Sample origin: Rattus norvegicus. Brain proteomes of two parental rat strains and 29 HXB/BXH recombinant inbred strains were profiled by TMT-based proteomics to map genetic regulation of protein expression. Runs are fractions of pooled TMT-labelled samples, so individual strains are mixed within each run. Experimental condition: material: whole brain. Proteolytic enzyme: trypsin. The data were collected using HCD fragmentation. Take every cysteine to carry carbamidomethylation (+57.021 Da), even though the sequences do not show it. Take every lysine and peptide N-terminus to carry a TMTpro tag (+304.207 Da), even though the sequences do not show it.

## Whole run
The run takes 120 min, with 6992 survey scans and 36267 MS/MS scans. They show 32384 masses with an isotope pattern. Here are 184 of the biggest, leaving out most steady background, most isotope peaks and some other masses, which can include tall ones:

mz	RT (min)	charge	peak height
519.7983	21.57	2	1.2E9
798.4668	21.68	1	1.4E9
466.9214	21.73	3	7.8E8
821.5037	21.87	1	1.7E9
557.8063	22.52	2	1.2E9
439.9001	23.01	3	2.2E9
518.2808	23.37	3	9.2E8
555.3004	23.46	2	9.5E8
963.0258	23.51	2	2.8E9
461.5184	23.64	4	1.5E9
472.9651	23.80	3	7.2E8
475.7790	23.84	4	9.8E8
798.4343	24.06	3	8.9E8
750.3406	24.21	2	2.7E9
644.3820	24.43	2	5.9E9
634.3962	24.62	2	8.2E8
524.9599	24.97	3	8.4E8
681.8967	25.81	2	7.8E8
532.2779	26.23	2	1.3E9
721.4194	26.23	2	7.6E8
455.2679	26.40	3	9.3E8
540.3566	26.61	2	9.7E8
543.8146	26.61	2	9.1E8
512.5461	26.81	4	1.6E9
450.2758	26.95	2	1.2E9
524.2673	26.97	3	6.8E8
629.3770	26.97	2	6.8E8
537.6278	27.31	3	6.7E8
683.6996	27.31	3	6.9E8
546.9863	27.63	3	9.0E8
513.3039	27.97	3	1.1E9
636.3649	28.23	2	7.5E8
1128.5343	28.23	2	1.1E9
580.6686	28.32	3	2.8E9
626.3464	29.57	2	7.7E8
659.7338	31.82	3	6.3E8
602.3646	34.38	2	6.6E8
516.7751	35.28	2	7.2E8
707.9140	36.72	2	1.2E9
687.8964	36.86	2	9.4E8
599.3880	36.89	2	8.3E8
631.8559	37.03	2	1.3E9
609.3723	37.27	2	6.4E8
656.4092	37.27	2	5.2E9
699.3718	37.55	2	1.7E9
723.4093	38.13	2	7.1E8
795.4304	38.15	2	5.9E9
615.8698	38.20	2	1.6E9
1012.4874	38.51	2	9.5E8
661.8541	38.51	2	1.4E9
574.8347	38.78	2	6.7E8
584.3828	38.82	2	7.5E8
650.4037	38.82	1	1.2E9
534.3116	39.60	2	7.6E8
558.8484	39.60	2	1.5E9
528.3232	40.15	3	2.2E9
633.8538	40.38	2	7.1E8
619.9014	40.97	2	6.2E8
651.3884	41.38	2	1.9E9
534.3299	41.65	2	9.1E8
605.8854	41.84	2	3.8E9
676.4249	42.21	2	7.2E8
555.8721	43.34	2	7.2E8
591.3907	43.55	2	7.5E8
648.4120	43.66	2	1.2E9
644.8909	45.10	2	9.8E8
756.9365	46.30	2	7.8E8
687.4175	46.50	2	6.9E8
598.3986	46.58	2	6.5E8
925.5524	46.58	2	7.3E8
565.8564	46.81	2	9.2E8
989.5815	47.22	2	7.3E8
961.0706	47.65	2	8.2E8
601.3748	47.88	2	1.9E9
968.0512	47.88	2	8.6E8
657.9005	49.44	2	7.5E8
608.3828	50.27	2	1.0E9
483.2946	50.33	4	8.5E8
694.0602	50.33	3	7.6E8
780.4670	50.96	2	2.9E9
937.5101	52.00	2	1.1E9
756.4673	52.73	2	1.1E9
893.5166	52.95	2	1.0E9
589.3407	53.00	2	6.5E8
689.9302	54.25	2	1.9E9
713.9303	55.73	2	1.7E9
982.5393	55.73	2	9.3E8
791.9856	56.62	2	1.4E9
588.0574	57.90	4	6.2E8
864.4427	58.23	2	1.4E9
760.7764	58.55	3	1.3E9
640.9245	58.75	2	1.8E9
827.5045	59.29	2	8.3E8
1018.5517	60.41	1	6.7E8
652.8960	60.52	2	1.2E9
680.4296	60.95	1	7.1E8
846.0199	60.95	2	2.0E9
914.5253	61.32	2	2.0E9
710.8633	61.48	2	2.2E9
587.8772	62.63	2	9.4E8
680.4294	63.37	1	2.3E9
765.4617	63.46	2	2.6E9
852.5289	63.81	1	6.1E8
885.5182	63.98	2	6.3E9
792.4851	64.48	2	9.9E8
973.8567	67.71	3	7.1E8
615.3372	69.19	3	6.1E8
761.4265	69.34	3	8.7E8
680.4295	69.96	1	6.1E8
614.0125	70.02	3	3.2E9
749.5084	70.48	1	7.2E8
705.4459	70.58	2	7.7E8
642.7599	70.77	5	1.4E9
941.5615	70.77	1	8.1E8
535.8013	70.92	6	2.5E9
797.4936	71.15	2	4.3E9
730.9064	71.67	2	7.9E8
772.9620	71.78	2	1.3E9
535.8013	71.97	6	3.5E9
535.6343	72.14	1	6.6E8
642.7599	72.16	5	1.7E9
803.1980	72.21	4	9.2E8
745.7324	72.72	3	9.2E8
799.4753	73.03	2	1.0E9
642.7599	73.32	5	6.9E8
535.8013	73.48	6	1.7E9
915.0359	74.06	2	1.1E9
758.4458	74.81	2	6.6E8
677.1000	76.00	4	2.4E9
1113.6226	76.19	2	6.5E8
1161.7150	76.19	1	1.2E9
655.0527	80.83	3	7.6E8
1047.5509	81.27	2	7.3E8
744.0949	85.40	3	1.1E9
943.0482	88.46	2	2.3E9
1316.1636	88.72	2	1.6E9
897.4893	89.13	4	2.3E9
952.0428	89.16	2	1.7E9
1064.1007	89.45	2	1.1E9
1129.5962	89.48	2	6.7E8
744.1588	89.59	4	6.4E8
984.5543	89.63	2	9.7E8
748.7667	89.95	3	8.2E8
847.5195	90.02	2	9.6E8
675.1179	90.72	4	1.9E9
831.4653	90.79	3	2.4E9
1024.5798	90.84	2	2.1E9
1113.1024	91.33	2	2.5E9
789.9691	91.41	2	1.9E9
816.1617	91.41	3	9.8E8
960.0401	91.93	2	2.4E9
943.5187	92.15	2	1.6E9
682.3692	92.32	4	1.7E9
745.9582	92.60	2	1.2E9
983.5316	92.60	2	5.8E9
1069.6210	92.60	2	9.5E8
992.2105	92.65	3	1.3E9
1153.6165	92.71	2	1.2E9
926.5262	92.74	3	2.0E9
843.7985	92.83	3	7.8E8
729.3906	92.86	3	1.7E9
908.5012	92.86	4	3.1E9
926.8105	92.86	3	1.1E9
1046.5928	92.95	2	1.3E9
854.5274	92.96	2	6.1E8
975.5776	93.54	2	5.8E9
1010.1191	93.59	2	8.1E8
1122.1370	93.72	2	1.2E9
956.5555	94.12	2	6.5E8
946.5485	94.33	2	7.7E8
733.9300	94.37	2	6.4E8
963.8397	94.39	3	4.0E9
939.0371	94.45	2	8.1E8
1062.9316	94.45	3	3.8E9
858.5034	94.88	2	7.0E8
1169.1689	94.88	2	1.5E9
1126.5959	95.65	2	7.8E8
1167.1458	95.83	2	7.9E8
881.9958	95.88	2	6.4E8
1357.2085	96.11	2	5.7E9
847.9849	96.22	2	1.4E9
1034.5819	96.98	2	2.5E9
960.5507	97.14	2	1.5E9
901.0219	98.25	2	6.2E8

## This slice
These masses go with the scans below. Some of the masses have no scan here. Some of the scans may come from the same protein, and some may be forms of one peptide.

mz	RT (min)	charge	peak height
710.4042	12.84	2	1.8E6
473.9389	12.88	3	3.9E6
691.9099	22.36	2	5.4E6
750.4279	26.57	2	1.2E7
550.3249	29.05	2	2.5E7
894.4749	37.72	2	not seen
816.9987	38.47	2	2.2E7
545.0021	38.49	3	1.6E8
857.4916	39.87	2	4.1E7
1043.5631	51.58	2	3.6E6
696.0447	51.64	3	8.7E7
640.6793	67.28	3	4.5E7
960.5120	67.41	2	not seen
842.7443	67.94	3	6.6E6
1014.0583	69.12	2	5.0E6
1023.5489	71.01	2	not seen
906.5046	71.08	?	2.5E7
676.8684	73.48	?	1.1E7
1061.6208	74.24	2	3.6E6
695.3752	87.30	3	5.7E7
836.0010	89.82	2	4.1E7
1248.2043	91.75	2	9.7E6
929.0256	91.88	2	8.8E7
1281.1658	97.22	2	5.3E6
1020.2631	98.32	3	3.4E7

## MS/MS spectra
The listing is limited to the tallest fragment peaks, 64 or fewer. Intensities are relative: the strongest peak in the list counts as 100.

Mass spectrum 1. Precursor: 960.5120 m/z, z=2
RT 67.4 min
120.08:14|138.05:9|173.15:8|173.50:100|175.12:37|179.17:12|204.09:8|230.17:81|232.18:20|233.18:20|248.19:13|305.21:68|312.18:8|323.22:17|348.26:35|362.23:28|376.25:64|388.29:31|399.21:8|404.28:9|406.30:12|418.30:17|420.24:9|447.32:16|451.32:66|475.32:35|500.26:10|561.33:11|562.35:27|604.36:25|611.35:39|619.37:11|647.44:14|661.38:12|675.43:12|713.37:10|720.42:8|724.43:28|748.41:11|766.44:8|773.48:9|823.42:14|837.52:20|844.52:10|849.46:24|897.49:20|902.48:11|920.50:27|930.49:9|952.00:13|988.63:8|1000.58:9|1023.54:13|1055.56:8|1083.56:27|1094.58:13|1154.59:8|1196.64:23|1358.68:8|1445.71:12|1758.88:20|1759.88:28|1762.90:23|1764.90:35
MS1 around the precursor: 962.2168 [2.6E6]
Match: GLSGFQEALNVTSHR, 99%
Source protein: non-specific serine/threonine protein kinase (Tnik, A0A0G2K490)
Annotated peaks: 175.12 (y1 +R); 312.18 (y2 +H); 399.21 (y3 +S); 500.26 (y4 +T); 713.37 (y6 +NV); 897.49 (y8 +AL); 1154.59 (y10 +QE); 1358.68 (y12 +GF); 1445.71 (y13 +S); 362.23 (b1 +G); 475.32 (b2 +L); 562.35 (b3 +S); 619.37 (b4 +G); 766.44 (b5 +F); 1023.54 (b7 +QE); 1094.58 (b8 +A); 447.32 (a2); 952.00 (precursor-NH3²⁺); 120.08 (F immonium); 305.21 (whole tag)

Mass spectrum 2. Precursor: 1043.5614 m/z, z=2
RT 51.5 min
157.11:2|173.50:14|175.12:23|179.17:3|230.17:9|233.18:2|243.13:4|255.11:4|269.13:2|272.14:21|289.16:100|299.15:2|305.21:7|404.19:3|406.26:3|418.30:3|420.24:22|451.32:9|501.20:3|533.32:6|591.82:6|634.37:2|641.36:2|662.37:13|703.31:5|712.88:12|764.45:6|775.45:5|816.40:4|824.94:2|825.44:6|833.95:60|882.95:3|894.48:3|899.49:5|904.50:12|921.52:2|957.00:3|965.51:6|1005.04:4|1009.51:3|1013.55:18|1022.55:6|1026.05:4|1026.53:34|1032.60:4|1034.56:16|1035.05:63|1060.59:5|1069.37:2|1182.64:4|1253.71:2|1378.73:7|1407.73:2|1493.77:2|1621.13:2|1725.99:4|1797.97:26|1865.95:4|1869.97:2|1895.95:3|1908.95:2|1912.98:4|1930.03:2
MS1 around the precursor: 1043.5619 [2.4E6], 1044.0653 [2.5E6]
Match: DLEIERPILGQNDNR, 99%
Source protein: Protein NDRG3 (Ndrg3, Q6AYR2)
Annotated peaks: 175.12 (y1 +R); 289.16 (y2 +N); 404.19 (y3 +D); 703.31 (y6 +GQN); 816.40 (y7 +L); 1026.53 (y9 +PI); 1182.64 (y10 +R); 591.82 (y10²⁺); 712.88 (y12²⁺ +IE); 833.95 (y14²⁺ +LE); 420.24 (b1 +D); 533.32 (b2 +L); 662.37 (b3 +E); 775.45 (b4 +I); 904.50 (b5 +E); 1060.59 (b6 +R); 1797.97 (b13); 899.49 (b13²⁺); 157.11 (y1-H2O); 272.14 (y2-NH3); 501.20 (y4-NH3); 1009.51 (y9-NH3); 1407.73 (y12-NH3); 824.94 (y14-H2O²⁺); 825.44 (y14-NH3²⁺); 1253.71 (b8-NH3); 634.37 (a3); 1032.60 (a6); 1034.56 (precursor-H2O²⁺); 1035.05 (precursor-NH3²⁺); 243.13 (LE internal); 305.21 (whole tag)

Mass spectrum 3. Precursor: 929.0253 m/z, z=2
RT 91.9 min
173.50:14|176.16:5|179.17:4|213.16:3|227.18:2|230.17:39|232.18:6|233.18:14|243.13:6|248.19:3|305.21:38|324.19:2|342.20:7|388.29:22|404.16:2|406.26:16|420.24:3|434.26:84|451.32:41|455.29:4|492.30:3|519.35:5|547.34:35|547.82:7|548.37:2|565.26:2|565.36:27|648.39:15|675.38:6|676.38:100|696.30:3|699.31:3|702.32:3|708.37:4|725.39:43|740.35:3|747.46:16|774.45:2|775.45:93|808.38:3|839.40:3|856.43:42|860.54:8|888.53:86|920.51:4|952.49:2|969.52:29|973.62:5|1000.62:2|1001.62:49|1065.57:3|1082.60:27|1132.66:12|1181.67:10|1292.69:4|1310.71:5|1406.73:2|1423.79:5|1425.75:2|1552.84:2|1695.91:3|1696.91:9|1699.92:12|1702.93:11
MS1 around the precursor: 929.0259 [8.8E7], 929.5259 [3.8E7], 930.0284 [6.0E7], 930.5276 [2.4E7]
Match: ELEVLLMCNK, 99%
Source protein: Large ribosomal subunit protein eL32 (Rpl32, P62912)
Annotated peaks: 451.32 (y1 +K); 565.36 (y2 +N); 725.39 (y3 +C); 856.43 (y4 +M); 969.52 (y5 +L); 1082.60 (y6 +L); 1181.67 (y7 +V); 1310.71 (y8 +E); 1423.79 (y9 +L); 434.26 (b1 +E); 547.34 (b2 +L); 676.38 (b3 +E); 775.45 (b4 +V); 888.53 (b5 +L); 1001.62 (b6 +L); 1132.66 (b7 +M); 1292.69 (b8 +C); 1406.73 (b9 +N); 708.37 (y3-NH3); 839.40 (y4-NH3); 952.49 (y5-NH3); 1065.57 (y6-NH3); 406.26 (a1); 519.35 (a2); 648.39 (a3); 747.46 (a4); 860.54 (a5); 973.62 (a6); 920.51 (precursor-NH3²⁺); 213.16 (VL internal); 227.18 (LL internal); 243.13 (LE internal); 324.19 (LEV-H2O internal); 342.20 (LEV internal); 455.29 (LEVL internal); 305.21 (whole tag)

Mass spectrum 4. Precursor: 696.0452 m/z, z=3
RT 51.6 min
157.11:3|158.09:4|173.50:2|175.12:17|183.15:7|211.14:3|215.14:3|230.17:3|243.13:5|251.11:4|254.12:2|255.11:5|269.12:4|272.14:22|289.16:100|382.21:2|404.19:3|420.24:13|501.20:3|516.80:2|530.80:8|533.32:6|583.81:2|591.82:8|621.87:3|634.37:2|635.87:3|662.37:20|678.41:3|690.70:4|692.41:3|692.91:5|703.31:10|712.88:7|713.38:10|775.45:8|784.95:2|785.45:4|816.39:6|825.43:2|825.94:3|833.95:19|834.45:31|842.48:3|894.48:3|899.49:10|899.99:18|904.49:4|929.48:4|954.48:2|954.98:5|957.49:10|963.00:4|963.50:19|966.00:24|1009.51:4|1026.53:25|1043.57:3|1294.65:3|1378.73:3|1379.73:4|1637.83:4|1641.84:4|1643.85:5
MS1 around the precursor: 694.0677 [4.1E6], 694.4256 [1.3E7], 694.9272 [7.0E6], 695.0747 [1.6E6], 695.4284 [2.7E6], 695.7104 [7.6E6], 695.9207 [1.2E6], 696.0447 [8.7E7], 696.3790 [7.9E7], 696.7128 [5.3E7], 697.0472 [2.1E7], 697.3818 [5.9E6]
Same neutral mass as scan 2, in a different charge state and at about the same time. Recurring here: scan 2's y2, y3, y6, y7, y9, y10²⁺, y12²⁺ and y14²⁺.
Match: DLEIERPILGQNDNR, 99%
Source protein: Protein NDRG3 (Ndrg3, Q6AYR2)
Annotated peaks: 175.12 (y1 +R); 289.16 (y2 +N); 404.19 (y3 +D); 703.31 (y6 +GQN); 816.39 (y7 +L); 929.48 (y8 +I); 1026.53 (y9 +P); 591.82 (y10²⁺ +R); 712.88 (y12²⁺ +IE); 833.95 (y14²⁺ +LE); 420.24 (b1 +D); 533.32 (b2 +L); 662.37 (b3 +E); 775.45 (b4 +I); 904.49 (b5 +E); 530.80 (b6²⁺ +R); 635.87 (b8²⁺ +PI); 692.41 (b9²⁺ +L); 784.95 (b11²⁺ +GQ); 899.49 (b13²⁺ +ND); 157.11 (y1-H2O); 158.09 (y1-NH3); 272.14 (y2-NH3); 501.20 (y4-NH3); 1009.51 (y9-NH3); 1294.65 (y11-NH3); 825.43 (y14-NH3²⁺); 1043.57 (b6-NH3); 634.37 (a3); 183.15 (PI-CO internal); 211.14 (PI internal); 215.14 (LE-CO internal); 243.13 (LE internal); 692.91 (b9²⁺ M+1); 713.38 (y12²⁺ M+1); 785.45 (b11²⁺ M+1); 825.94 (y14-NH3²⁺ M+1); 834.45 (y14²⁺ M+1); 899.99 (b13²⁺ M+1)

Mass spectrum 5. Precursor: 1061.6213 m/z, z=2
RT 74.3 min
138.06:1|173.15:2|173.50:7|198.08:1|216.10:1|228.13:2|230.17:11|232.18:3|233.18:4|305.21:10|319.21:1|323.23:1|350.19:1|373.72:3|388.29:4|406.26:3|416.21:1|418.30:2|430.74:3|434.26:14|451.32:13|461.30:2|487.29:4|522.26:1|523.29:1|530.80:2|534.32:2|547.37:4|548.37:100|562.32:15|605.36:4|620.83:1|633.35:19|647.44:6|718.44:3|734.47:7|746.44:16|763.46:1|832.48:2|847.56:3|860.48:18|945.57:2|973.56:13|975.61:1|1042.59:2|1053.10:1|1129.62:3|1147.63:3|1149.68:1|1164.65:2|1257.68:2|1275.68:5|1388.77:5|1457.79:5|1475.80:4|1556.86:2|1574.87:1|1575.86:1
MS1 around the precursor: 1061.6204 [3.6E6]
Match: EQALNLSSQLSVPK, 99%
Source protein: Bardet-Biedl syndrome 9 (Bbs9, A0A1B0GWY0)
Annotated peaks: 451.32 (y1 +K); 548.37 (y2 +P); 647.44 (y3 +V); 734.47 (y4 +S); 847.56 (y5 +L); 975.61 (y6 +Q); 1149.68 (y8 +SS); 434.26 (b1 +E); 562.32 (b2 +Q); 633.35 (b3 +A); 746.44 (b4 +L); 860.48 (b5 +N); 973.56 (b6 +L); 1147.63 (b8 +SS); 1275.68 (b9 +Q); 1388.77 (b10 +L); 1475.80 (b11 +S); 1574.87 (b12 +V); 1042.59 (b7-H2O); 1129.62 (b8-H2O); 1257.68 (b9-H2O); 1457.79 (b11-H2O); 1556.86 (b12-H2O); 406.26 (a1); 534.32 (a2); 605.36 (a3); 718.44 (a4); 832.48 (a5); 945.57 (a6); 1053.10 (precursor-NH3²⁺); 216.10 (SQ internal); 228.13 (LN internal); 416.21 (LSSQ internal); 305.21 (whole tag); 1575.86 (b12 M+1)

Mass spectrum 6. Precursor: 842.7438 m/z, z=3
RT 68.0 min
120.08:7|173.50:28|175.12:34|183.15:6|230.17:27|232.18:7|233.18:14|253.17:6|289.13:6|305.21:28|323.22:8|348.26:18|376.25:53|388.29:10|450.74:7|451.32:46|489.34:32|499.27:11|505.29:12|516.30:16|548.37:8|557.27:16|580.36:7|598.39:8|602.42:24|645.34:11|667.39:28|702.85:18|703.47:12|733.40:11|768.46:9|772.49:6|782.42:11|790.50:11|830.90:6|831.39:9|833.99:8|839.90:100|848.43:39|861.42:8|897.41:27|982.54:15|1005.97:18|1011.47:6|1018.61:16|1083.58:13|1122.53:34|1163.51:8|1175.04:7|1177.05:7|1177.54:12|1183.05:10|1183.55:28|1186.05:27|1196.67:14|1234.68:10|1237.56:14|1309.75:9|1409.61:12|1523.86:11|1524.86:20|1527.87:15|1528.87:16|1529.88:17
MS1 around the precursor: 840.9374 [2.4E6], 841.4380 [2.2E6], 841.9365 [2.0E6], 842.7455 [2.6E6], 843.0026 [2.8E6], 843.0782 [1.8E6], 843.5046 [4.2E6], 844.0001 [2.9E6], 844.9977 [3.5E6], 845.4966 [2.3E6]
Match: AELDDLRGDDFNGSSNPLMR, 99%
Source protein: MTCL family member 3 (Mtcl3, A0ABK0L8H3)
Annotated peaks: 175.12 (y1 +R); 516.30 (y4 +PLM); 861.42 (y8); 1122.53 (y10 +FN); 1237.56 (y11 +D); 1409.61 (y13 +GD); 839.90 (y15²⁺ +LR); 897.41 (y16²⁺ +D); 1011.47 (y18²⁺ +LD); 376.25 (b1 +A); 505.29 (b2 +E); 733.40 (b4 +LD); 848.43 (b5 +D); 645.34 (b9²⁺); 702.85 (b10²⁺ +D); 1005.97 (b16²⁺); 289.13 (y2-NH3); 499.27 (y4-NH3); 830.90 (y15-H2O²⁺); 831.39 (y15-NH3²⁺); 348.26 (a1); 120.08 (F immonium); 305.21 (whole tag)

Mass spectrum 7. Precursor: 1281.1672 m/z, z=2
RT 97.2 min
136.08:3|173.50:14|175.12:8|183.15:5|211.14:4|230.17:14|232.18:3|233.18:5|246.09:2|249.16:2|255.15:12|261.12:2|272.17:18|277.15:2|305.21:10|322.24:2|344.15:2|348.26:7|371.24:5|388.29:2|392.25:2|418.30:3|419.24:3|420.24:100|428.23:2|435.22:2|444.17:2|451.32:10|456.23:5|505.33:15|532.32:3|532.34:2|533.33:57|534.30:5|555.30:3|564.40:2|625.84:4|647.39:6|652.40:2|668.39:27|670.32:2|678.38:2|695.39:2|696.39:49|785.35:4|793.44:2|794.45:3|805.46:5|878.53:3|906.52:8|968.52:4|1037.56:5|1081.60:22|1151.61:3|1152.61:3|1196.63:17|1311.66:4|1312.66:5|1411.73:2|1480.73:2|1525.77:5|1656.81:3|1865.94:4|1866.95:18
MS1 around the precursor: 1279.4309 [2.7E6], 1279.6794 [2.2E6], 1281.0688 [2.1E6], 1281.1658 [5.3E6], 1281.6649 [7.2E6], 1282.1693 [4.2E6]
Match: DLYPLMNVDDLYGTLYVPR, 99%
Source protein: Sarcosine dehydrogenase, mitochondrial (Sardh, Q64380)
Annotated peaks: 175.12 (y1 +R); 272.17 (y2 +P); 371.24 (y3 +V); 534.30 (y4 +Y); 647.39 (y5 +L); 805.46 (y7 +GT); 968.52 (y8 +Y); 1081.60 (y9 +L); 1196.63 (y10 +D); 1311.66 (y11 +D); 1865.94 (y16); 420.24 (b1 +D); 533.33 (b2 +L); 696.39 (b3 +Y); 793.44 (b4 +P); 906.52 (b5 +L); 1037.56 (b6 +M); 1151.61 (b7 +N); 1480.73 (b10 +VDD); 255.15 (y2-NH3); 678.38 (b3-H2O); 392.25 (a1); 505.33 (a2); 668.39 (a3); 878.53 (a5); 183.15 (PL-CO internal); 211.14 (PL internal); 246.09 (MN internal); 249.16 (LY-CO internal); 261.12 (YP internal); 277.15 (LY internal); 344.15 (DDL internal); 435.22 (LYGT internal); 444.17 (NVDD internal); 456.23 (PLMN internal); 555.30 (PLMNV internal); 670.32 (PLMNVD internal); 136.08 (Y immonium); 305.21 (whole tag); 1152.61 (b7 M+1); 1312.66 (y11 M+1)

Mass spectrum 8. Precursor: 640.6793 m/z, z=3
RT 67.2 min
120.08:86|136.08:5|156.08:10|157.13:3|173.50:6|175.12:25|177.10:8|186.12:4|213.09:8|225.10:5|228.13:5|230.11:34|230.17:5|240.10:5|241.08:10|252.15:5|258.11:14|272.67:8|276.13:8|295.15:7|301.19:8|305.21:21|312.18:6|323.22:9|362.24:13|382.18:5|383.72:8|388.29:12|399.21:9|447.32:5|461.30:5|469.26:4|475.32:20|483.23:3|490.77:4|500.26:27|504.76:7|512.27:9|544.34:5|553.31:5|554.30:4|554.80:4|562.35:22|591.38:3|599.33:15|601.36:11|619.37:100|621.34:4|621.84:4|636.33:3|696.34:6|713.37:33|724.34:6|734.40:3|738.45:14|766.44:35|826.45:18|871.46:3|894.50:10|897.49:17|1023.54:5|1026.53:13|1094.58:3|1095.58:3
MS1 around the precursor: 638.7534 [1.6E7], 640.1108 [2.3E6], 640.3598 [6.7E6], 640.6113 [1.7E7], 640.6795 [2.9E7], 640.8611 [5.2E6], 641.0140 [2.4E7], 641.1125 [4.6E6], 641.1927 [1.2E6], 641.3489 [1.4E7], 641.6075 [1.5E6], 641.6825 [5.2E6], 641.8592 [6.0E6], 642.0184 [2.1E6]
The same neutral mass as scan 1, in a different charge state and at about the same time. The peaks in common include scan 1's b7, b8, y1, y2, y3, y4, y6 and y8.
Match: GLSGFQEALNVTSHR, 99%
Source protein: non-specific serine/threonine protein kinase (Tnik, A0A0G2K490)
Annotated peaks: 175.12 (y1 +R); 312.18 (y2 +H); 399.21 (y3 +S); 500.26 (y4 +T); 599.33 (y5 +V); 713.37 (y6 +N); 826.45 (y7 +L); 897.49 (y8 +A); 1026.53 (y9 +E); 362.24 (b1 +G); 475.32 (b2 +L); 562.35 (b3 +S); 619.37 (b4 +G); 766.44 (b5 +F); 894.50 (b6 +Q); 1023.54 (b7 +E); 1094.58 (b8 +A); 295.15 (y2-NH3); 382.18 (y3-NH3); 483.23 (y4-NH3); 696.34 (y6-NH3); 504.76 (y9-H2O²⁺); 544.34 (b3-H2O); 601.36 (b4-H2O); 447.32 (a2); 591.38 (a4); 738.45 (a5); 225.10 (SH internal); 228.13 (LN internal); 230.11 (QE-CO internal); 240.10 (QE-H2O internal); 258.11 (QE internal); 276.13 (FQ internal); 120.08 (F immonium); 305.21 (whole tag); 1095.58 (b8 M+1)

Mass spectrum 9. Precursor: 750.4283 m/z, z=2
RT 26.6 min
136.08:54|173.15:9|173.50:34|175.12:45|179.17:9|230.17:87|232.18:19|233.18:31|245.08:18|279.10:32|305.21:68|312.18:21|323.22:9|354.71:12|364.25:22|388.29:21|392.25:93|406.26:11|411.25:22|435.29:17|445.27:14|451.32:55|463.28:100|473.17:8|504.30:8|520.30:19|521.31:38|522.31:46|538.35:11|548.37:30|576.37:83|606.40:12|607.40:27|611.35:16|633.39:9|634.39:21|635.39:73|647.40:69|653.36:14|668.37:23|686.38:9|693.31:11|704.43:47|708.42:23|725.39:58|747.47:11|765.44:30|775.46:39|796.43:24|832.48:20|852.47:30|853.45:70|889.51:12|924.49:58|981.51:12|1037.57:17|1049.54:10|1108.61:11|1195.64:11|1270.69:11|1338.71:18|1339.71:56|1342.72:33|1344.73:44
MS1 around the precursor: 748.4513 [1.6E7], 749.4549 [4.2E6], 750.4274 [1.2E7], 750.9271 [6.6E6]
Match: SALAGAGGCK, 99%
Source protein: DENN domain containing 4B (Dennd4b, F1LTT7)
Annotated peaks: 451.32 (y1 +K); 611.35 (y2 +C); 668.37 (y3 +G); 725.39 (y4 +G); 796.43 (y5 +A); 853.45 (y6 +G); 924.49 (y7 +A); 1037.57 (y8 +L); 1108.61 (y9 +A); 392.25 (b1 +S); 463.28 (b2 +A); 576.37 (b3 +L); 647.40 (b4 +A); 704.43 (b5 +G); 775.46 (b6 +A); 832.48 (b7 +G); 889.51 (b8 +G); 1049.54 (b9 +C); 445.27 (b2-H2O); 364.25 (a1); 435.29 (a2); 548.37 (a3); 747.47 (a6); 305.21 (whole tag)

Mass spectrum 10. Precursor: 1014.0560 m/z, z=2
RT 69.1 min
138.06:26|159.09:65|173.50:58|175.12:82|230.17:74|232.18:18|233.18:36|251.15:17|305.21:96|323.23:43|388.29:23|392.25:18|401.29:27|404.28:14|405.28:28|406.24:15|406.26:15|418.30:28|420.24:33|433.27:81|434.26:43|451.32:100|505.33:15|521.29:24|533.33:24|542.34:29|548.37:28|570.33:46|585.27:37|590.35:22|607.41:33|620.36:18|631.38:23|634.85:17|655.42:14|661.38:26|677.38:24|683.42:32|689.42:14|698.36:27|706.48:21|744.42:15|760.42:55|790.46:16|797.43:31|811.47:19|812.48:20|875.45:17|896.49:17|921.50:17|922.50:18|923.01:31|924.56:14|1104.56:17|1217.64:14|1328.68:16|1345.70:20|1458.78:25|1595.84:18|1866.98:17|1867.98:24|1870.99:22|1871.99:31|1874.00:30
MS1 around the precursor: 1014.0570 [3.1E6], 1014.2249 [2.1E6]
Match: QHLQLVEDETELLR, 99%
Source protein: MTCL family member 3 (Mtcl3, A0ABK0L8H3)
Annotated peaks: 175.12 (y1 +R); 401.29 (y3 +LL); 631.38 (y5 +TE); 760.42 (y6 +E); 875.45 (y7 +D); 433.27 (b1 +Q); 570.33 (b2 +H); 683.42 (b3 +L); 811.47 (b4 +Q); 924.56 (b5 +L); 405.28 (a1); 542.34 (a2); 655.42 (a3); 305.21 (whole tag); 812.48 (b4 M+1)

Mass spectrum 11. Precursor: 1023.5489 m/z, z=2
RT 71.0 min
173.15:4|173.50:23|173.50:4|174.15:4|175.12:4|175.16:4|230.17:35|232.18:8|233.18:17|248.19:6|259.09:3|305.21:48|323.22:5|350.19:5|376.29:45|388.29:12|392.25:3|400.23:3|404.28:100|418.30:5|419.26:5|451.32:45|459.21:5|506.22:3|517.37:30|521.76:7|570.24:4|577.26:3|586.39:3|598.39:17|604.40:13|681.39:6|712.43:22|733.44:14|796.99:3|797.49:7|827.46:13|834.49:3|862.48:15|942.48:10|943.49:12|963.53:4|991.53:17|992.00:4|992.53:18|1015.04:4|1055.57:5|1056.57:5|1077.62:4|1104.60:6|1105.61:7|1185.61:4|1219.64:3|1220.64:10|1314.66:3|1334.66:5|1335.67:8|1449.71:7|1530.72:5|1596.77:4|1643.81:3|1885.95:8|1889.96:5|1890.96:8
Match: VLSEEEIDDNFK, 99%
Source protein: Calpain-1 catalytic subunit (Capn1, P97571)
Annotated peaks: 451.32 (y1 +K); 598.39 (y2 +F); 712.43 (y3 +N); 827.46 (y4 +D); 942.48 (y5 +D); 1055.57 (y6 +I); 404.28 (b1 +V); 517.37 (b2 +L); 604.40 (b3 +S); 733.44 (b4 +E); 862.48 (b5 +E); 991.53 (b6 +E); 1104.60 (b7 +I); 1219.64 (b8 +D); 1334.66 (b9 +D); 586.39 (b3-H2O); 376.29 (a1); 834.49 (a5); 963.53 (a6); 1015.04 (precursor-NH3²⁺); 259.09 (EE internal); 459.21 (LSEE internal); 305.21 (whole tag); 992.53 (b6 M+1); 1056.57 (y6 M+1); 1105.61 (b7 M+1); 1335.67 (b9 M+1)

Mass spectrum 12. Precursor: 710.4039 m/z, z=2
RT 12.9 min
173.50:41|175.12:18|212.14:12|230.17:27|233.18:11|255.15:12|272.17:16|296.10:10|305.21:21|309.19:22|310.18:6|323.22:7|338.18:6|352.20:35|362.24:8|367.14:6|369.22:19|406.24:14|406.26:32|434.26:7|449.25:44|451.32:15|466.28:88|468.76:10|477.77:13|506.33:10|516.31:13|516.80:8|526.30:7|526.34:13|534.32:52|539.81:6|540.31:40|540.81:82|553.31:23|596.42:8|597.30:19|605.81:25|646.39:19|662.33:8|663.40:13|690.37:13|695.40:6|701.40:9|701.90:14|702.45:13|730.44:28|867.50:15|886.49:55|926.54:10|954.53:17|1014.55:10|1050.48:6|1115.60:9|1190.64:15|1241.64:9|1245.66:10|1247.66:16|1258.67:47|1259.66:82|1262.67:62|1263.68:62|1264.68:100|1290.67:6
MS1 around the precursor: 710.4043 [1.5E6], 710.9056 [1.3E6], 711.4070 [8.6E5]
Match: TQPVHSPPPR, 99%
Source protein: Neural cell adhesion molecule 1 (Ncam1, A0A0G2K0M8)
Annotated peaks: 175.12 (y1 +R); 272.17 (y2 +P); 369.22 (y3 +P); 466.28 (y4 +P); 553.31 (y5 +S); 690.37 (y6 +H); 886.49 (y8 +PV); 1014.55 (y9 +Q); 406.26 (b1 +T); 534.32 (b2 +Q); 730.44 (b4 +PV); 867.50 (b5 +H); 434.26 (b5²⁺); 954.53 (b6 +S); 477.77 (b6²⁺); 526.30 (b7²⁺ +P); 255.15 (y2-NH3); 352.20 (y3-NH3); 449.25 (y4-NH3); 516.31 (b2-H2O); 468.76 (b6-H2O²⁺); 506.33 (a2); 702.45 (a4); 926.54 (a6); 701.40 (precursor-H2O²⁺); 701.90 (precursor-NH3²⁺); 305.21 (whole tag)

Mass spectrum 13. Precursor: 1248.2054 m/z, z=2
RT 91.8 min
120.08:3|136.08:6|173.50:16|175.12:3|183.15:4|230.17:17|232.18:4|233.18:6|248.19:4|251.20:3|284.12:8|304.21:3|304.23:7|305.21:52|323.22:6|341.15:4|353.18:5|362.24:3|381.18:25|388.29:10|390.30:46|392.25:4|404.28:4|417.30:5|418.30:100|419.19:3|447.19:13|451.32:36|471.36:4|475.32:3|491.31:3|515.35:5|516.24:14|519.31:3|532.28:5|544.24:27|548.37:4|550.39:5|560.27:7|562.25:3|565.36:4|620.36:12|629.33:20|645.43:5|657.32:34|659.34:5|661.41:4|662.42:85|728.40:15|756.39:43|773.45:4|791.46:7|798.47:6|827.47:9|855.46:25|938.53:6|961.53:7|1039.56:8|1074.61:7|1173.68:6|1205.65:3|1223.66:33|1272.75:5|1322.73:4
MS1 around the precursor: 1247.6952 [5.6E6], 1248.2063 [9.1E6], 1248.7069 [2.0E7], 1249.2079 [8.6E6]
Match: LPPGEYIVVPSTFEPNK, 99%
Source protein: Calpain-1 catalytic subunit (Capn1, P97571)
Annotated peaks: 451.32 (y1 +K); 565.36 (y2 +N); 662.42 (y3 +P); 791.46 (y4 +E); 938.53 (y5 +F); 1223.66 (y8 +PST); 1322.73 (y9 +V); 418.30 (b1 +L); 515.35 (b2 +P); 798.47 (b5 +PGE); 961.53 (b6 +Y); 1074.61 (b7 +I); 1173.68 (b8 +V); 1272.75 (b9 +V); 773.45 (y4-H2O); 1205.65 (y8-H2O); 390.30 (a1); 284.12 (PGE internal); 341.15 (EPN internal); 381.18 (PPGE internal); 447.19 (PGEY internal); 544.24 (PPGEY internal); 560.27 (PGEYI internal); 562.25 (PSTFE internal); 657.32 (PPGEYI internal); 659.34 (PGEYIV internal); 120.08 (F immonium); 136.08 (Y immonium); 305.21 (whole tag)

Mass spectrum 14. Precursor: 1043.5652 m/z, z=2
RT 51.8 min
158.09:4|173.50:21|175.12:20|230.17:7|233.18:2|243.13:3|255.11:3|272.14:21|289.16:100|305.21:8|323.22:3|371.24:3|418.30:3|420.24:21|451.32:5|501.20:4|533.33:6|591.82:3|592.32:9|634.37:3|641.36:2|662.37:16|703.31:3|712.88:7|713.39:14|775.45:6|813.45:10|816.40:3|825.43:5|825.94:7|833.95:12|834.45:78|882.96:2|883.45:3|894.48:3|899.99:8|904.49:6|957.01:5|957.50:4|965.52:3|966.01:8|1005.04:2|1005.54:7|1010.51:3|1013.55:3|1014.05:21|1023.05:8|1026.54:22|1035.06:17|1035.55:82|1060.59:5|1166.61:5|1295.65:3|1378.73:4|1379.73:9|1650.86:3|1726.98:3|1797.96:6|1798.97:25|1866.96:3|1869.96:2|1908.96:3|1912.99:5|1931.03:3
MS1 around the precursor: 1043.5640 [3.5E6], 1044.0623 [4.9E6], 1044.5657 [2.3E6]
The same neutral mass as scan 4, at another charge and at about the same time. The peaks in common include scan 4's y1, y2, y6, y7, y9, y10²⁺, y12²⁺ and y14²⁺.
Match: DLEIERPILGQNDNR, 99%
Source protein: Protein NDRG3 (Ndrg3, Q6AYR2)
Annotated peaks: 175.12 (y1 +R); 289.16 (y2 +N); 703.31 (y6); 816.40 (y7 +L); 1026.54 (y9 +PI); 591.82 (y10²⁺ +R); 712.88 (y12²⁺ +IE); 833.95 (y14²⁺ +LE); 420.24 (b1 +D); 533.33 (b2 +L); 662.37 (b3 +E); 775.45 (b4 +I); 904.49 (b5 +E); 1060.59 (b6 +R); 1797.96 (b13); 158.09 (y1-NH3); 272.14 (y2-NH3); 501.20 (y4-NH3); 825.43 (y14-NH3²⁺); 634.37 (a3); 1035.06 (precursor-NH3²⁺); 243.13 (LE internal); 305.21 (whole tag); 825.94 (y14-NH3²⁺ M+1)

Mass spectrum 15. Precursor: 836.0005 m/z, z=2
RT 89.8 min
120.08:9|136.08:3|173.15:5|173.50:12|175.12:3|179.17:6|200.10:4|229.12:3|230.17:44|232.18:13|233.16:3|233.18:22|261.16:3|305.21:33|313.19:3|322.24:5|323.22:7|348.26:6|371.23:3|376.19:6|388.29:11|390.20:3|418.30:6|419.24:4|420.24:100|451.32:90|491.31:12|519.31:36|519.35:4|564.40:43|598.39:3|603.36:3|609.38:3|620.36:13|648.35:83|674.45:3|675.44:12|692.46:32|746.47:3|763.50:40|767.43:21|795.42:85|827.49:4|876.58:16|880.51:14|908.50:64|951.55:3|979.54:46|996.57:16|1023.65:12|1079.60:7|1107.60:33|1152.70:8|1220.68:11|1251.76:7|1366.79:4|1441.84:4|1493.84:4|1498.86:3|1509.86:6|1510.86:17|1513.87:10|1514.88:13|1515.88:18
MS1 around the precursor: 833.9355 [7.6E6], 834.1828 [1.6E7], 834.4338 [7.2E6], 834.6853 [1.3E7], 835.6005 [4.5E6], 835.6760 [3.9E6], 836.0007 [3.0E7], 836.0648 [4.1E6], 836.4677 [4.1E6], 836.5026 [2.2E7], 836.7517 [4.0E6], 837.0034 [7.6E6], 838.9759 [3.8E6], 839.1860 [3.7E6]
Match: DVEFLAQLK, 99%
Source protein: Phosphatidylinositol 5-phosphate 4-kinase type-2 beta (Pip4k2b, O88377) (or a close relative)
Annotated peaks: 451.32 (y1 +K); 564.40 (y2 +L); 692.46 (y3 +Q); 763.50 (y4 +A); 876.58 (y5 +L); 1023.65 (y6 +F); 1152.70 (y7 +E); 1251.76 (y8 +V); 420.24 (b1 +D); 519.31 (b2 +V); 648.35 (b3 +E); 795.42 (b4 +F); 908.50 (b5 +L); 979.54 (b6 +A); 1107.60 (b7 +Q); 1220.68 (b8 +L); 674.45 (y3-H2O); 675.44 (y3-NH3); 746.47 (y4-NH3); 491.31 (a2); 620.36 (a3); 767.43 (a4); 880.51 (a5); 951.55 (a6); 1079.60 (a7); 827.49 (precursor-NH3²⁺); 200.10 (AQ internal); 229.12 (VE internal); 233.16 (FL-CO internal); 261.16 (FL internal); 313.19 (LAQ internal); 376.19 (VEF internal); 390.20 (EFL internal); 120.08 (F immonium); 305.21 (whole tag)

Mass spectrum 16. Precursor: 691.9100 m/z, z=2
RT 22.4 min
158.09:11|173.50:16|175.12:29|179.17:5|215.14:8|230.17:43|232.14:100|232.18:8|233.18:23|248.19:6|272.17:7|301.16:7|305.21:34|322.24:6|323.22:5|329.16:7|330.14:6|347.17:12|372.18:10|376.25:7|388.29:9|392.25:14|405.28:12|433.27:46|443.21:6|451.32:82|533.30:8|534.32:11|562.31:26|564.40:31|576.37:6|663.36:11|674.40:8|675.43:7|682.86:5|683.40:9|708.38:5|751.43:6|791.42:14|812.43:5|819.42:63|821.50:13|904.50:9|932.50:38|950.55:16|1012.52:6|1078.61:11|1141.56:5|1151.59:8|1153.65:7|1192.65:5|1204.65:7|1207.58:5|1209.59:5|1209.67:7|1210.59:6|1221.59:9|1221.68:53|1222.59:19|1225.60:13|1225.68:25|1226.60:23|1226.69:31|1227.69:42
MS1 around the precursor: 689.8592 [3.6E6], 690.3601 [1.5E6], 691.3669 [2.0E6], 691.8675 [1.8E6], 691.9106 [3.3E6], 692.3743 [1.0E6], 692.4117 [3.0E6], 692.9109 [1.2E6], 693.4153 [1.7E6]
Match: no confident match

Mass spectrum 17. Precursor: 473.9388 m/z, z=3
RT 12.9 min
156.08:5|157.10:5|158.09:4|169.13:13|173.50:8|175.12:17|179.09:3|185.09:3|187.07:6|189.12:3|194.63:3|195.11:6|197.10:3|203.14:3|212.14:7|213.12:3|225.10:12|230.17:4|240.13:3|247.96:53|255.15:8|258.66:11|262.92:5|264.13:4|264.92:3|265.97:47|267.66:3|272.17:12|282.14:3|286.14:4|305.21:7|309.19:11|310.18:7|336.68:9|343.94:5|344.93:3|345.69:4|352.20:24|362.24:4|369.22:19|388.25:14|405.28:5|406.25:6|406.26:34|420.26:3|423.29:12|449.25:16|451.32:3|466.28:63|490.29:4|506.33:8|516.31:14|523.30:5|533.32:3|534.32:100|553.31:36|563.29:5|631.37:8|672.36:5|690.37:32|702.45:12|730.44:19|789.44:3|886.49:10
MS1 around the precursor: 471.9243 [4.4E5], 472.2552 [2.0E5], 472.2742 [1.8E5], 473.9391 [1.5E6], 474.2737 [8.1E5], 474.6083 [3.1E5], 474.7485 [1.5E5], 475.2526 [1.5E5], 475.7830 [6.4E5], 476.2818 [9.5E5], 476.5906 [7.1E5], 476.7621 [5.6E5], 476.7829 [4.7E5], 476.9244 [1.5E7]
Same neutral mass as scan 12, in a different charge state and at about the same time. Shared peaks include scan 12's b4, y1, y2, y3, y4, y5, y6 and y8.
Match: TQPVHSPPPR, 99%
Source protein: Neural cell adhesion molecule 1 (Ncam1, A0A0G2K0M8)
Annotated peaks: 175.12 (y1 +R); 272.17 (y2 +P); 369.22 (y3 +P); 466.28 (y4 +P); 553.31 (y5 +S); 690.37 (y6 +H); 345.69 (y6²⁺); 789.44 (y7 +V); 886.49 (y8 +P); 406.26 (b1 +T); 534.32 (b2 +Q); 631.37 (b3 +P); 730.44 (b4 +V); 158.09 (y1-NH3); 255.15 (y2-NH3); 352.20 (y3-NH3); 449.25 (y4-NH3); 672.36 (y6-H2O); 336.68 (y6-H2O²⁺); 516.31 (b2-H2O); 506.33 (a2); 702.45 (a4); 157.10 (SP-CO internal); 185.09 (SP internal); 195.11 (PP internal); 197.10 (HS-CO internal); 225.10 (HS internal); 264.13 (SPP-H2O internal); 282.14 (SPP internal); 305.21 (whole tag)

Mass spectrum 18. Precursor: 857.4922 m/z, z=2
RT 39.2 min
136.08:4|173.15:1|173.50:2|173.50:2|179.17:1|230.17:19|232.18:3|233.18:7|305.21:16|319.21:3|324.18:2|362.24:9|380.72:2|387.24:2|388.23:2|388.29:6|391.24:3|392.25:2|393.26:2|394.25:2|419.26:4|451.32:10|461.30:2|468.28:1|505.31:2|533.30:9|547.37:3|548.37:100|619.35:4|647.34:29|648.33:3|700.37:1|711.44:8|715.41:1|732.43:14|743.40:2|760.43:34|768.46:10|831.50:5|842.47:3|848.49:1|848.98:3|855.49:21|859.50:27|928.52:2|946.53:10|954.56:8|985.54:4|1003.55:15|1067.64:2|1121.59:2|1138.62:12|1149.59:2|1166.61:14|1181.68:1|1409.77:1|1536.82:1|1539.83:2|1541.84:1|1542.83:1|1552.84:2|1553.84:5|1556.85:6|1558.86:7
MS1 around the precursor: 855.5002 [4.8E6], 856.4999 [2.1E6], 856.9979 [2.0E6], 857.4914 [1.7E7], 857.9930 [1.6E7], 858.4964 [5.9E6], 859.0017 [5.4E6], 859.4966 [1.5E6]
Match: GGNNLVSGYPK, 99%
Source protein: Hemopexin (Hpx, P20059)
Annotated peaks: 451.32 (y1 +K); 548.37 (y2 +P); 711.44 (y3 +Y); 768.46 (y4 +G); 855.49 (y5 +S); 954.56 (y6 +V); 1067.64 (y7 +L); 1181.68 (y8 +N); 362.24 (b1 +G); 419.26 (b2 +G); 533.30 (b3 +N); 647.34 (b4 +N); 760.43 (b5 +L); 859.50 (b6 +V); 946.53 (b7 +S); 1003.55 (b8 +G); 1166.61 (b9 +Y); 743.40 (b5-NH3); 842.47 (b6-NH3); 928.52 (b7-H2O); 985.54 (b8-H2O); 1149.59 (b9-NH3); 505.31 (a3); 619.35 (a4); 732.43 (a5); 831.50 (a6); 1138.62 (a9); 848.49 (precursor-H2O²⁺); 848.98 (precursor-NH3²⁺); 136.08 (Y immonium); 305.21 (whole tag)

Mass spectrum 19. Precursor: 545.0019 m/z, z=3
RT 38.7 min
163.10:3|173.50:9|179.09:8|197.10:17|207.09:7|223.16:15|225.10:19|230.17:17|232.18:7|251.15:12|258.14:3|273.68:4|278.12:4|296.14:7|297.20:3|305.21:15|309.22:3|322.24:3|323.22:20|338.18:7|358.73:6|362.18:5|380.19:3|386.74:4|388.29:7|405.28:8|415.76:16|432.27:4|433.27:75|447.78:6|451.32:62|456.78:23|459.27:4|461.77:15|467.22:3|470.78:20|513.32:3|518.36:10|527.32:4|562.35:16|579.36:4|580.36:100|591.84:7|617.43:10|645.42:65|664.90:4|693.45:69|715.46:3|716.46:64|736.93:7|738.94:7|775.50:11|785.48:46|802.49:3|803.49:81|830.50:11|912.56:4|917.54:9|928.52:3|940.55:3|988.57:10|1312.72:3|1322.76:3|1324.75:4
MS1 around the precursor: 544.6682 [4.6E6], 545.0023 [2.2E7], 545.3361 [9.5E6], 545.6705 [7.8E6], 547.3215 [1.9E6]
Match: GQLLSHIEK, 90%
Source protein: Cilium assembly protein DZIP1 (Dzip1, A0A8I5ZVC1)
Annotated peaks: 451.32 (y1 +K); 580.36 (y2 +E); 693.45 (y3 +I); 830.50 (y4 +H); 415.76 (y4²⁺); 917.54 (y5 +S); 459.27 (y5²⁺); 716.46 (b4); 803.49 (b5 +S); 940.55 (b6 +H); 470.78 (b6²⁺); 527.32 (b7²⁺ +I); 591.84 (b8²⁺ +E); 562.35 (y2-H2O); 785.48 (b5-H2O); 461.77 (b6-H2O²⁺); 775.50 (a5); 912.56 (a6); 197.10 (SH-CO internal); 207.09 (SH-H2O internal); 223.16 (HI-CO internal); 225.10 (SH internal); 251.15 (HI internal); 338.18 (LSH internal); 362.18 (HIE-H2O internal); 380.19 (HIE internal); 467.22 (SHIE internal); 305.21 (whole tag)

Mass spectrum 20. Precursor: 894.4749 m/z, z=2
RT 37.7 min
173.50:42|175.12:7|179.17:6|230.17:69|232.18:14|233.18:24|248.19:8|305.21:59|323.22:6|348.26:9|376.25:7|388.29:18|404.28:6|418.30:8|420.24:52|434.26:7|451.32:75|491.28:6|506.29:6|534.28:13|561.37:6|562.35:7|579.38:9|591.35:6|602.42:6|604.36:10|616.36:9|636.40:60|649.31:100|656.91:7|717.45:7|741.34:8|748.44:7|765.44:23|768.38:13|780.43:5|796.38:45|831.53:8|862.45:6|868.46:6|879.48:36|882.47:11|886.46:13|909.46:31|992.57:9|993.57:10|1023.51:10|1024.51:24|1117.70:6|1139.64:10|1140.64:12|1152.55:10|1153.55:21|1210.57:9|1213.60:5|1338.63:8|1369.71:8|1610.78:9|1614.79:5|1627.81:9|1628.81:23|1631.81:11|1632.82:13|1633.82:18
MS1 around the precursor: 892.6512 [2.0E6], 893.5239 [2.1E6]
Match: DNDFINEGQK, 50%; DNDFLNEGQK, 50%
The I/L forms fit the peaks equally well.
Source protein: Phosphatidylinositol 5-phosphate 4-kinase type-2 beta (Pip4k2b, O88377) (or a close relative)
Annotated peaks (top candidate): 451.32 (y1 +K); 579.38 (y2 +Q); 636.40 (y3 +G); 765.44 (y4 +E); 879.48 (y5 +N); 992.57 (y6 +I); 1139.64 (y7 +F); 420.24 (b1 +D); 534.28 (b2 +N); 649.31 (b3 +D); 796.38 (b4 +F); 909.46 (b5 +I); 1023.51 (b6 +N); 1152.55 (b7 +E); 561.37 (y2-H2O); 562.35 (y2-NH3); 862.45 (y5-NH3); 506.29 (a2); 768.38 (a4); 305.21 (whole tag); 993.57 (y6 M+1); 1140.64 (y7 M+1)

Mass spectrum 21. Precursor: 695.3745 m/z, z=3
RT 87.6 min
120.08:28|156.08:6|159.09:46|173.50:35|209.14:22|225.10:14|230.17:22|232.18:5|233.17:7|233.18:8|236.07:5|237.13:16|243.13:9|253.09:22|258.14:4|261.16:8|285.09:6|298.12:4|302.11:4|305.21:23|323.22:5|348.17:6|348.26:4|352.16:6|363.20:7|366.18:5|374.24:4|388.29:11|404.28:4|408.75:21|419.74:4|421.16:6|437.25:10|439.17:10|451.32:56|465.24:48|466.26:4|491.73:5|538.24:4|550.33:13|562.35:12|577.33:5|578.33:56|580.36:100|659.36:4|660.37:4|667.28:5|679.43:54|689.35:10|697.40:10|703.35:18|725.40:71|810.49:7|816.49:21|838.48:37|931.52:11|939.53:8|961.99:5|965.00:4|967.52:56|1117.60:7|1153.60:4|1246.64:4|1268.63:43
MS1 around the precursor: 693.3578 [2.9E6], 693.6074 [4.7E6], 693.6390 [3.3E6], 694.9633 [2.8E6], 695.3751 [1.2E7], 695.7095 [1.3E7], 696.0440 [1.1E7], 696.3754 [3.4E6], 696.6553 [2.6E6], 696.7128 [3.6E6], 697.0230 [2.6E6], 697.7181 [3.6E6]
Match: CIFLEWDHVEK, 99%
Source protein: Leucine-rich glioma-inactivated protein 1 (Lgi1, Q8K4Y5)
Annotated peaks: 451.32 (y1 +K); 580.36 (y2 +E); 679.43 (y3 +V); 816.49 (y4 +H); 408.75 (y4²⁺); 931.52 (y5 +D); 466.26 (y5²⁺); 1117.60 (y6 +W); 1246.64 (y7 +E); 465.24 (b1 +C); 578.33 (b2 +I); 725.40 (b3 +F); 838.48 (b4 +L); 967.52 (b5 +E); 1153.60 (b6 +W); 1268.63 (b7 +D); 703.35 (b8²⁺ +H); 562.35 (y2-H2O); 437.25 (a1); 550.33 (a2); 697.40 (a3); 810.49 (a4); 939.53 (a5); 209.14 (HV-CO internal); 225.10 (DH-CO internal); 233.17 (IF-CO internal); 237.13 (HV internal); 243.13 (LE internal); 253.09 (DH internal); 261.16 (IF internal); 302.11 (WD internal); 348.17 (HVE-H2O internal); 352.16 (DHV internal); 366.18 (HVE internal); 439.17 (WDH internal); 538.24 (WDHV internal); 120.08 (F immonium); 159.09 (W immonium); 305.21 (whole tag)

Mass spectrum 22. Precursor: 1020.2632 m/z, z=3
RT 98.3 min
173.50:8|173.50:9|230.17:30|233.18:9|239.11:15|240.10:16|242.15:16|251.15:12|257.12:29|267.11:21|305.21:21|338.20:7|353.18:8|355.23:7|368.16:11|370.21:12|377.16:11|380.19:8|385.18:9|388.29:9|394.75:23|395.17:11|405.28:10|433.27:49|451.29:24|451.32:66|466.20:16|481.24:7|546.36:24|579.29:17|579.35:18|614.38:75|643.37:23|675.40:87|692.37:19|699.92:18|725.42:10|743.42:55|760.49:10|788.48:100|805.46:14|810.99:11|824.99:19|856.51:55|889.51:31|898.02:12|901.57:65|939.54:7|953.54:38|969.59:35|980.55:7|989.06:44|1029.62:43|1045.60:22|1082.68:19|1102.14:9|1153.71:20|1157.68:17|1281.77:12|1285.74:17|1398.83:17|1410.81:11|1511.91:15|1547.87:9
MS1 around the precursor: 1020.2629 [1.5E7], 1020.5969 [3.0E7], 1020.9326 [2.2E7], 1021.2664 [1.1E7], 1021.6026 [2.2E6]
Match: QLEILQQQLLHEQALLLEYK, 99%
Source protein: non-specific serine/threonine protein kinase (Tnik, A0A0G2K490)
Annotated peaks: 451.32 (y1 +K); 614.38 (y2 +Y); 743.42 (y3 +E); 856.51 (y4 +L); 969.59 (y5 +L); 1082.68 (y6 +L); 1153.71 (y7 +A); 1281.77 (y8 +Q); 1410.81 (y9 +E); 1547.87 (y10 +H); 433.27 (b1 +Q); 546.36 (b2 +L); 675.40 (b3 +E); 788.48 (b4 +I); 901.57 (b5 +L); 1029.62 (b6 +Q); 1157.68 (b7 +Q); 1285.74 (b8 +Q); 1398.83 (b9 +L); 1511.91 (b10 +L); 824.99 (b11²⁺ +H); 889.51 (b12²⁺ +E); 953.54 (b13²⁺ +Q); 989.06 (b14²⁺ +A); 1045.60 (b15²⁺ +L); 1102.14 (b16²⁺ +L); 725.42 (y3-H2O); 980.55 (b14-NH3²⁺); 405.28 (a1); 760.49 (a4); 239.11 (HE-CO internal); 242.15 (LQ internal); 251.15 (LH internal); 257.12 (QQ internal); 267.11 (HE internal); 355.23 (ILQ internal); 370.21 (LQQ internal); 377.16 (HEQ-H2O internal); 380.19 (LHE internal); 385.18 (QQQ internal); 395.17 (HEQ internal); 466.20 (HEQA internal); 305.21 (whole tag)

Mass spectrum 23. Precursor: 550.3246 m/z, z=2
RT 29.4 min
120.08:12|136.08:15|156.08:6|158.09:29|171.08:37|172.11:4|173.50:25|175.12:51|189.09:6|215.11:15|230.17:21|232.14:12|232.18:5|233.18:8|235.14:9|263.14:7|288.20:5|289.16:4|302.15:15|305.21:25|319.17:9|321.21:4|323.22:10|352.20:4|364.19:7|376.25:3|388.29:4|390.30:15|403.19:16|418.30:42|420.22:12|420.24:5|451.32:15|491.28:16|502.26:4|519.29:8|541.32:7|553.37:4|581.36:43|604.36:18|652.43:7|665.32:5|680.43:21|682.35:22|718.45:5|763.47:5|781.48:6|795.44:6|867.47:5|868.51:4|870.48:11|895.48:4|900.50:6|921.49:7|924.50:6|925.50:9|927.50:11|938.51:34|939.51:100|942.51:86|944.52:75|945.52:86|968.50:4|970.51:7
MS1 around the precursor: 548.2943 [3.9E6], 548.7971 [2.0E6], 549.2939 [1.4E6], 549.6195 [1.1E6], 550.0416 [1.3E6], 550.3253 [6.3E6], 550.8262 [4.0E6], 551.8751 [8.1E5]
Match: LYVTSGR, 99%
Source protein: Hemopexin (Hpx, P20059)
Annotated peaks: 175.12 (y1 +R); 232.14 (y2 +G); 319.17 (y3 +S); 420.22 (y4 +T); 519.29 (y5 +V); 682.35 (y6 +Y); 418.30 (b1 +L); 581.36 (b2 +Y); 680.43 (b3 +V); 781.48 (b4 +T); 868.51 (b5 +S); 158.09 (y1-NH3); 215.11 (y2-NH3); 302.15 (y3-NH3); 403.19 (y4-NH3); 502.26 (y5-NH3); 665.32 (y6-NH3); 763.47 (b4-H2O); 390.30 (a1); 553.37 (a2); 652.43 (a3); 541.32 (precursor-H2O²⁺); 364.19 (YVT internal); 136.08 (Y immonium); 305.21 (whole tag)

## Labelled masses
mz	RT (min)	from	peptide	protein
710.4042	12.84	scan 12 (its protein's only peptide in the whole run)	TQPVHSPPPR	Ncam1 (rests on one peptide)
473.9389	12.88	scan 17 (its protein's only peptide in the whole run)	TQPVHSPPPR	Ncam1 (rests on one peptide)
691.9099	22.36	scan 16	unlabelled	-
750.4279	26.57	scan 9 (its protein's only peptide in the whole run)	SALAGAGGCK	Dennd4b (rests on one peptide)
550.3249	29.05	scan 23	LYVTSGR	Hpx
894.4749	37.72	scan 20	DNDFINEGQK (I or L uncertain)	Pip4k2b (or a close relative)
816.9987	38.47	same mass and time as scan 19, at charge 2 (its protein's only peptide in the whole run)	GQLLSHIEK	Dzip1 (rests on one peptide)
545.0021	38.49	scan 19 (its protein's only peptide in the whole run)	GQLLSHIEK	Dzip1 (rests on one peptide)
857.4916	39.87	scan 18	GGNNLVSGYPK	Hpx
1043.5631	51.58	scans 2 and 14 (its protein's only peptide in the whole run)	DLEIERPILGQNDNR	Ndrg3 (rests on one peptide)
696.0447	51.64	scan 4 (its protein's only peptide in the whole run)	DLEIERPILGQNDNR	Ndrg3 (rests on one peptide)
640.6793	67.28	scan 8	GLSGFQEALNVTSHR	Tnik
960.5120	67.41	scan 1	GLSGFQEALNVTSHR	Tnik
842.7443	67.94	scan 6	AELDDLRGDDFNGSSNPLMR	Mtcl3
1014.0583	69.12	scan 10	QHLQLVEDETELLR	Mtcl3
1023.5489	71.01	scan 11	VLSEEEIDDNFK	Capn1
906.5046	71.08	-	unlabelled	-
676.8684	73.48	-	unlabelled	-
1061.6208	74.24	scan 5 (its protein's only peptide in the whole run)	EQALNLSSQLSVPK	Bbs9 (rests on one peptide)
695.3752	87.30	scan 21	CIFLEWDHVEK	Lgi1
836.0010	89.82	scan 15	DVEFLAQLK	Pip4k2b (or a close relative)
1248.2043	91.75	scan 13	LPPGEYIVVPSTFEPNK	Capn1
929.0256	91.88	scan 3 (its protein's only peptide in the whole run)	ELEVLLMCNK	Rpl32 (rests on one peptide)
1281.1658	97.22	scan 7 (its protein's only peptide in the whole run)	DLYPLMNVDDLYGTLYVPR	Sardh (rests on one peptide)
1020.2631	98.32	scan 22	QLEILQQQLLHEQALLLEYK	Tnik

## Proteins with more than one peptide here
- Scans 1, 8 and 22: 2 peptides of non-specific serine/threonine protein kinase (Tnik, A0A0G2K490). These scans cover residues 457-476 and 618-632 of its 1360 residues.
- Scans 6 and 10: 2 peptides of MTCL family member 3 (Mtcl3, A0ABK0L8H3). These scans cover residues 614-633 and 644-657 of its 974 residues.
- Scans 11 and 13: 2 peptides of Calpain-1 catalytic subunit (Capn1, P97571). These scans cover residues 488-504 and 536-547 of its 713 residues.
- Scans 15 and 20: 2 peptides of Phosphatidylinositol 5-phosphate 4-kinase type-2 beta (Pip4k2b, O88377). These scans cover residues 240-249 and 267-275 of its 416 residues. Each could also come from a close relative.
- Scans 18 and 23: 2 peptides of Hemopexin (Hpx, P20059). These scans cover residues 331-341 and 370-376 of its 460 residues.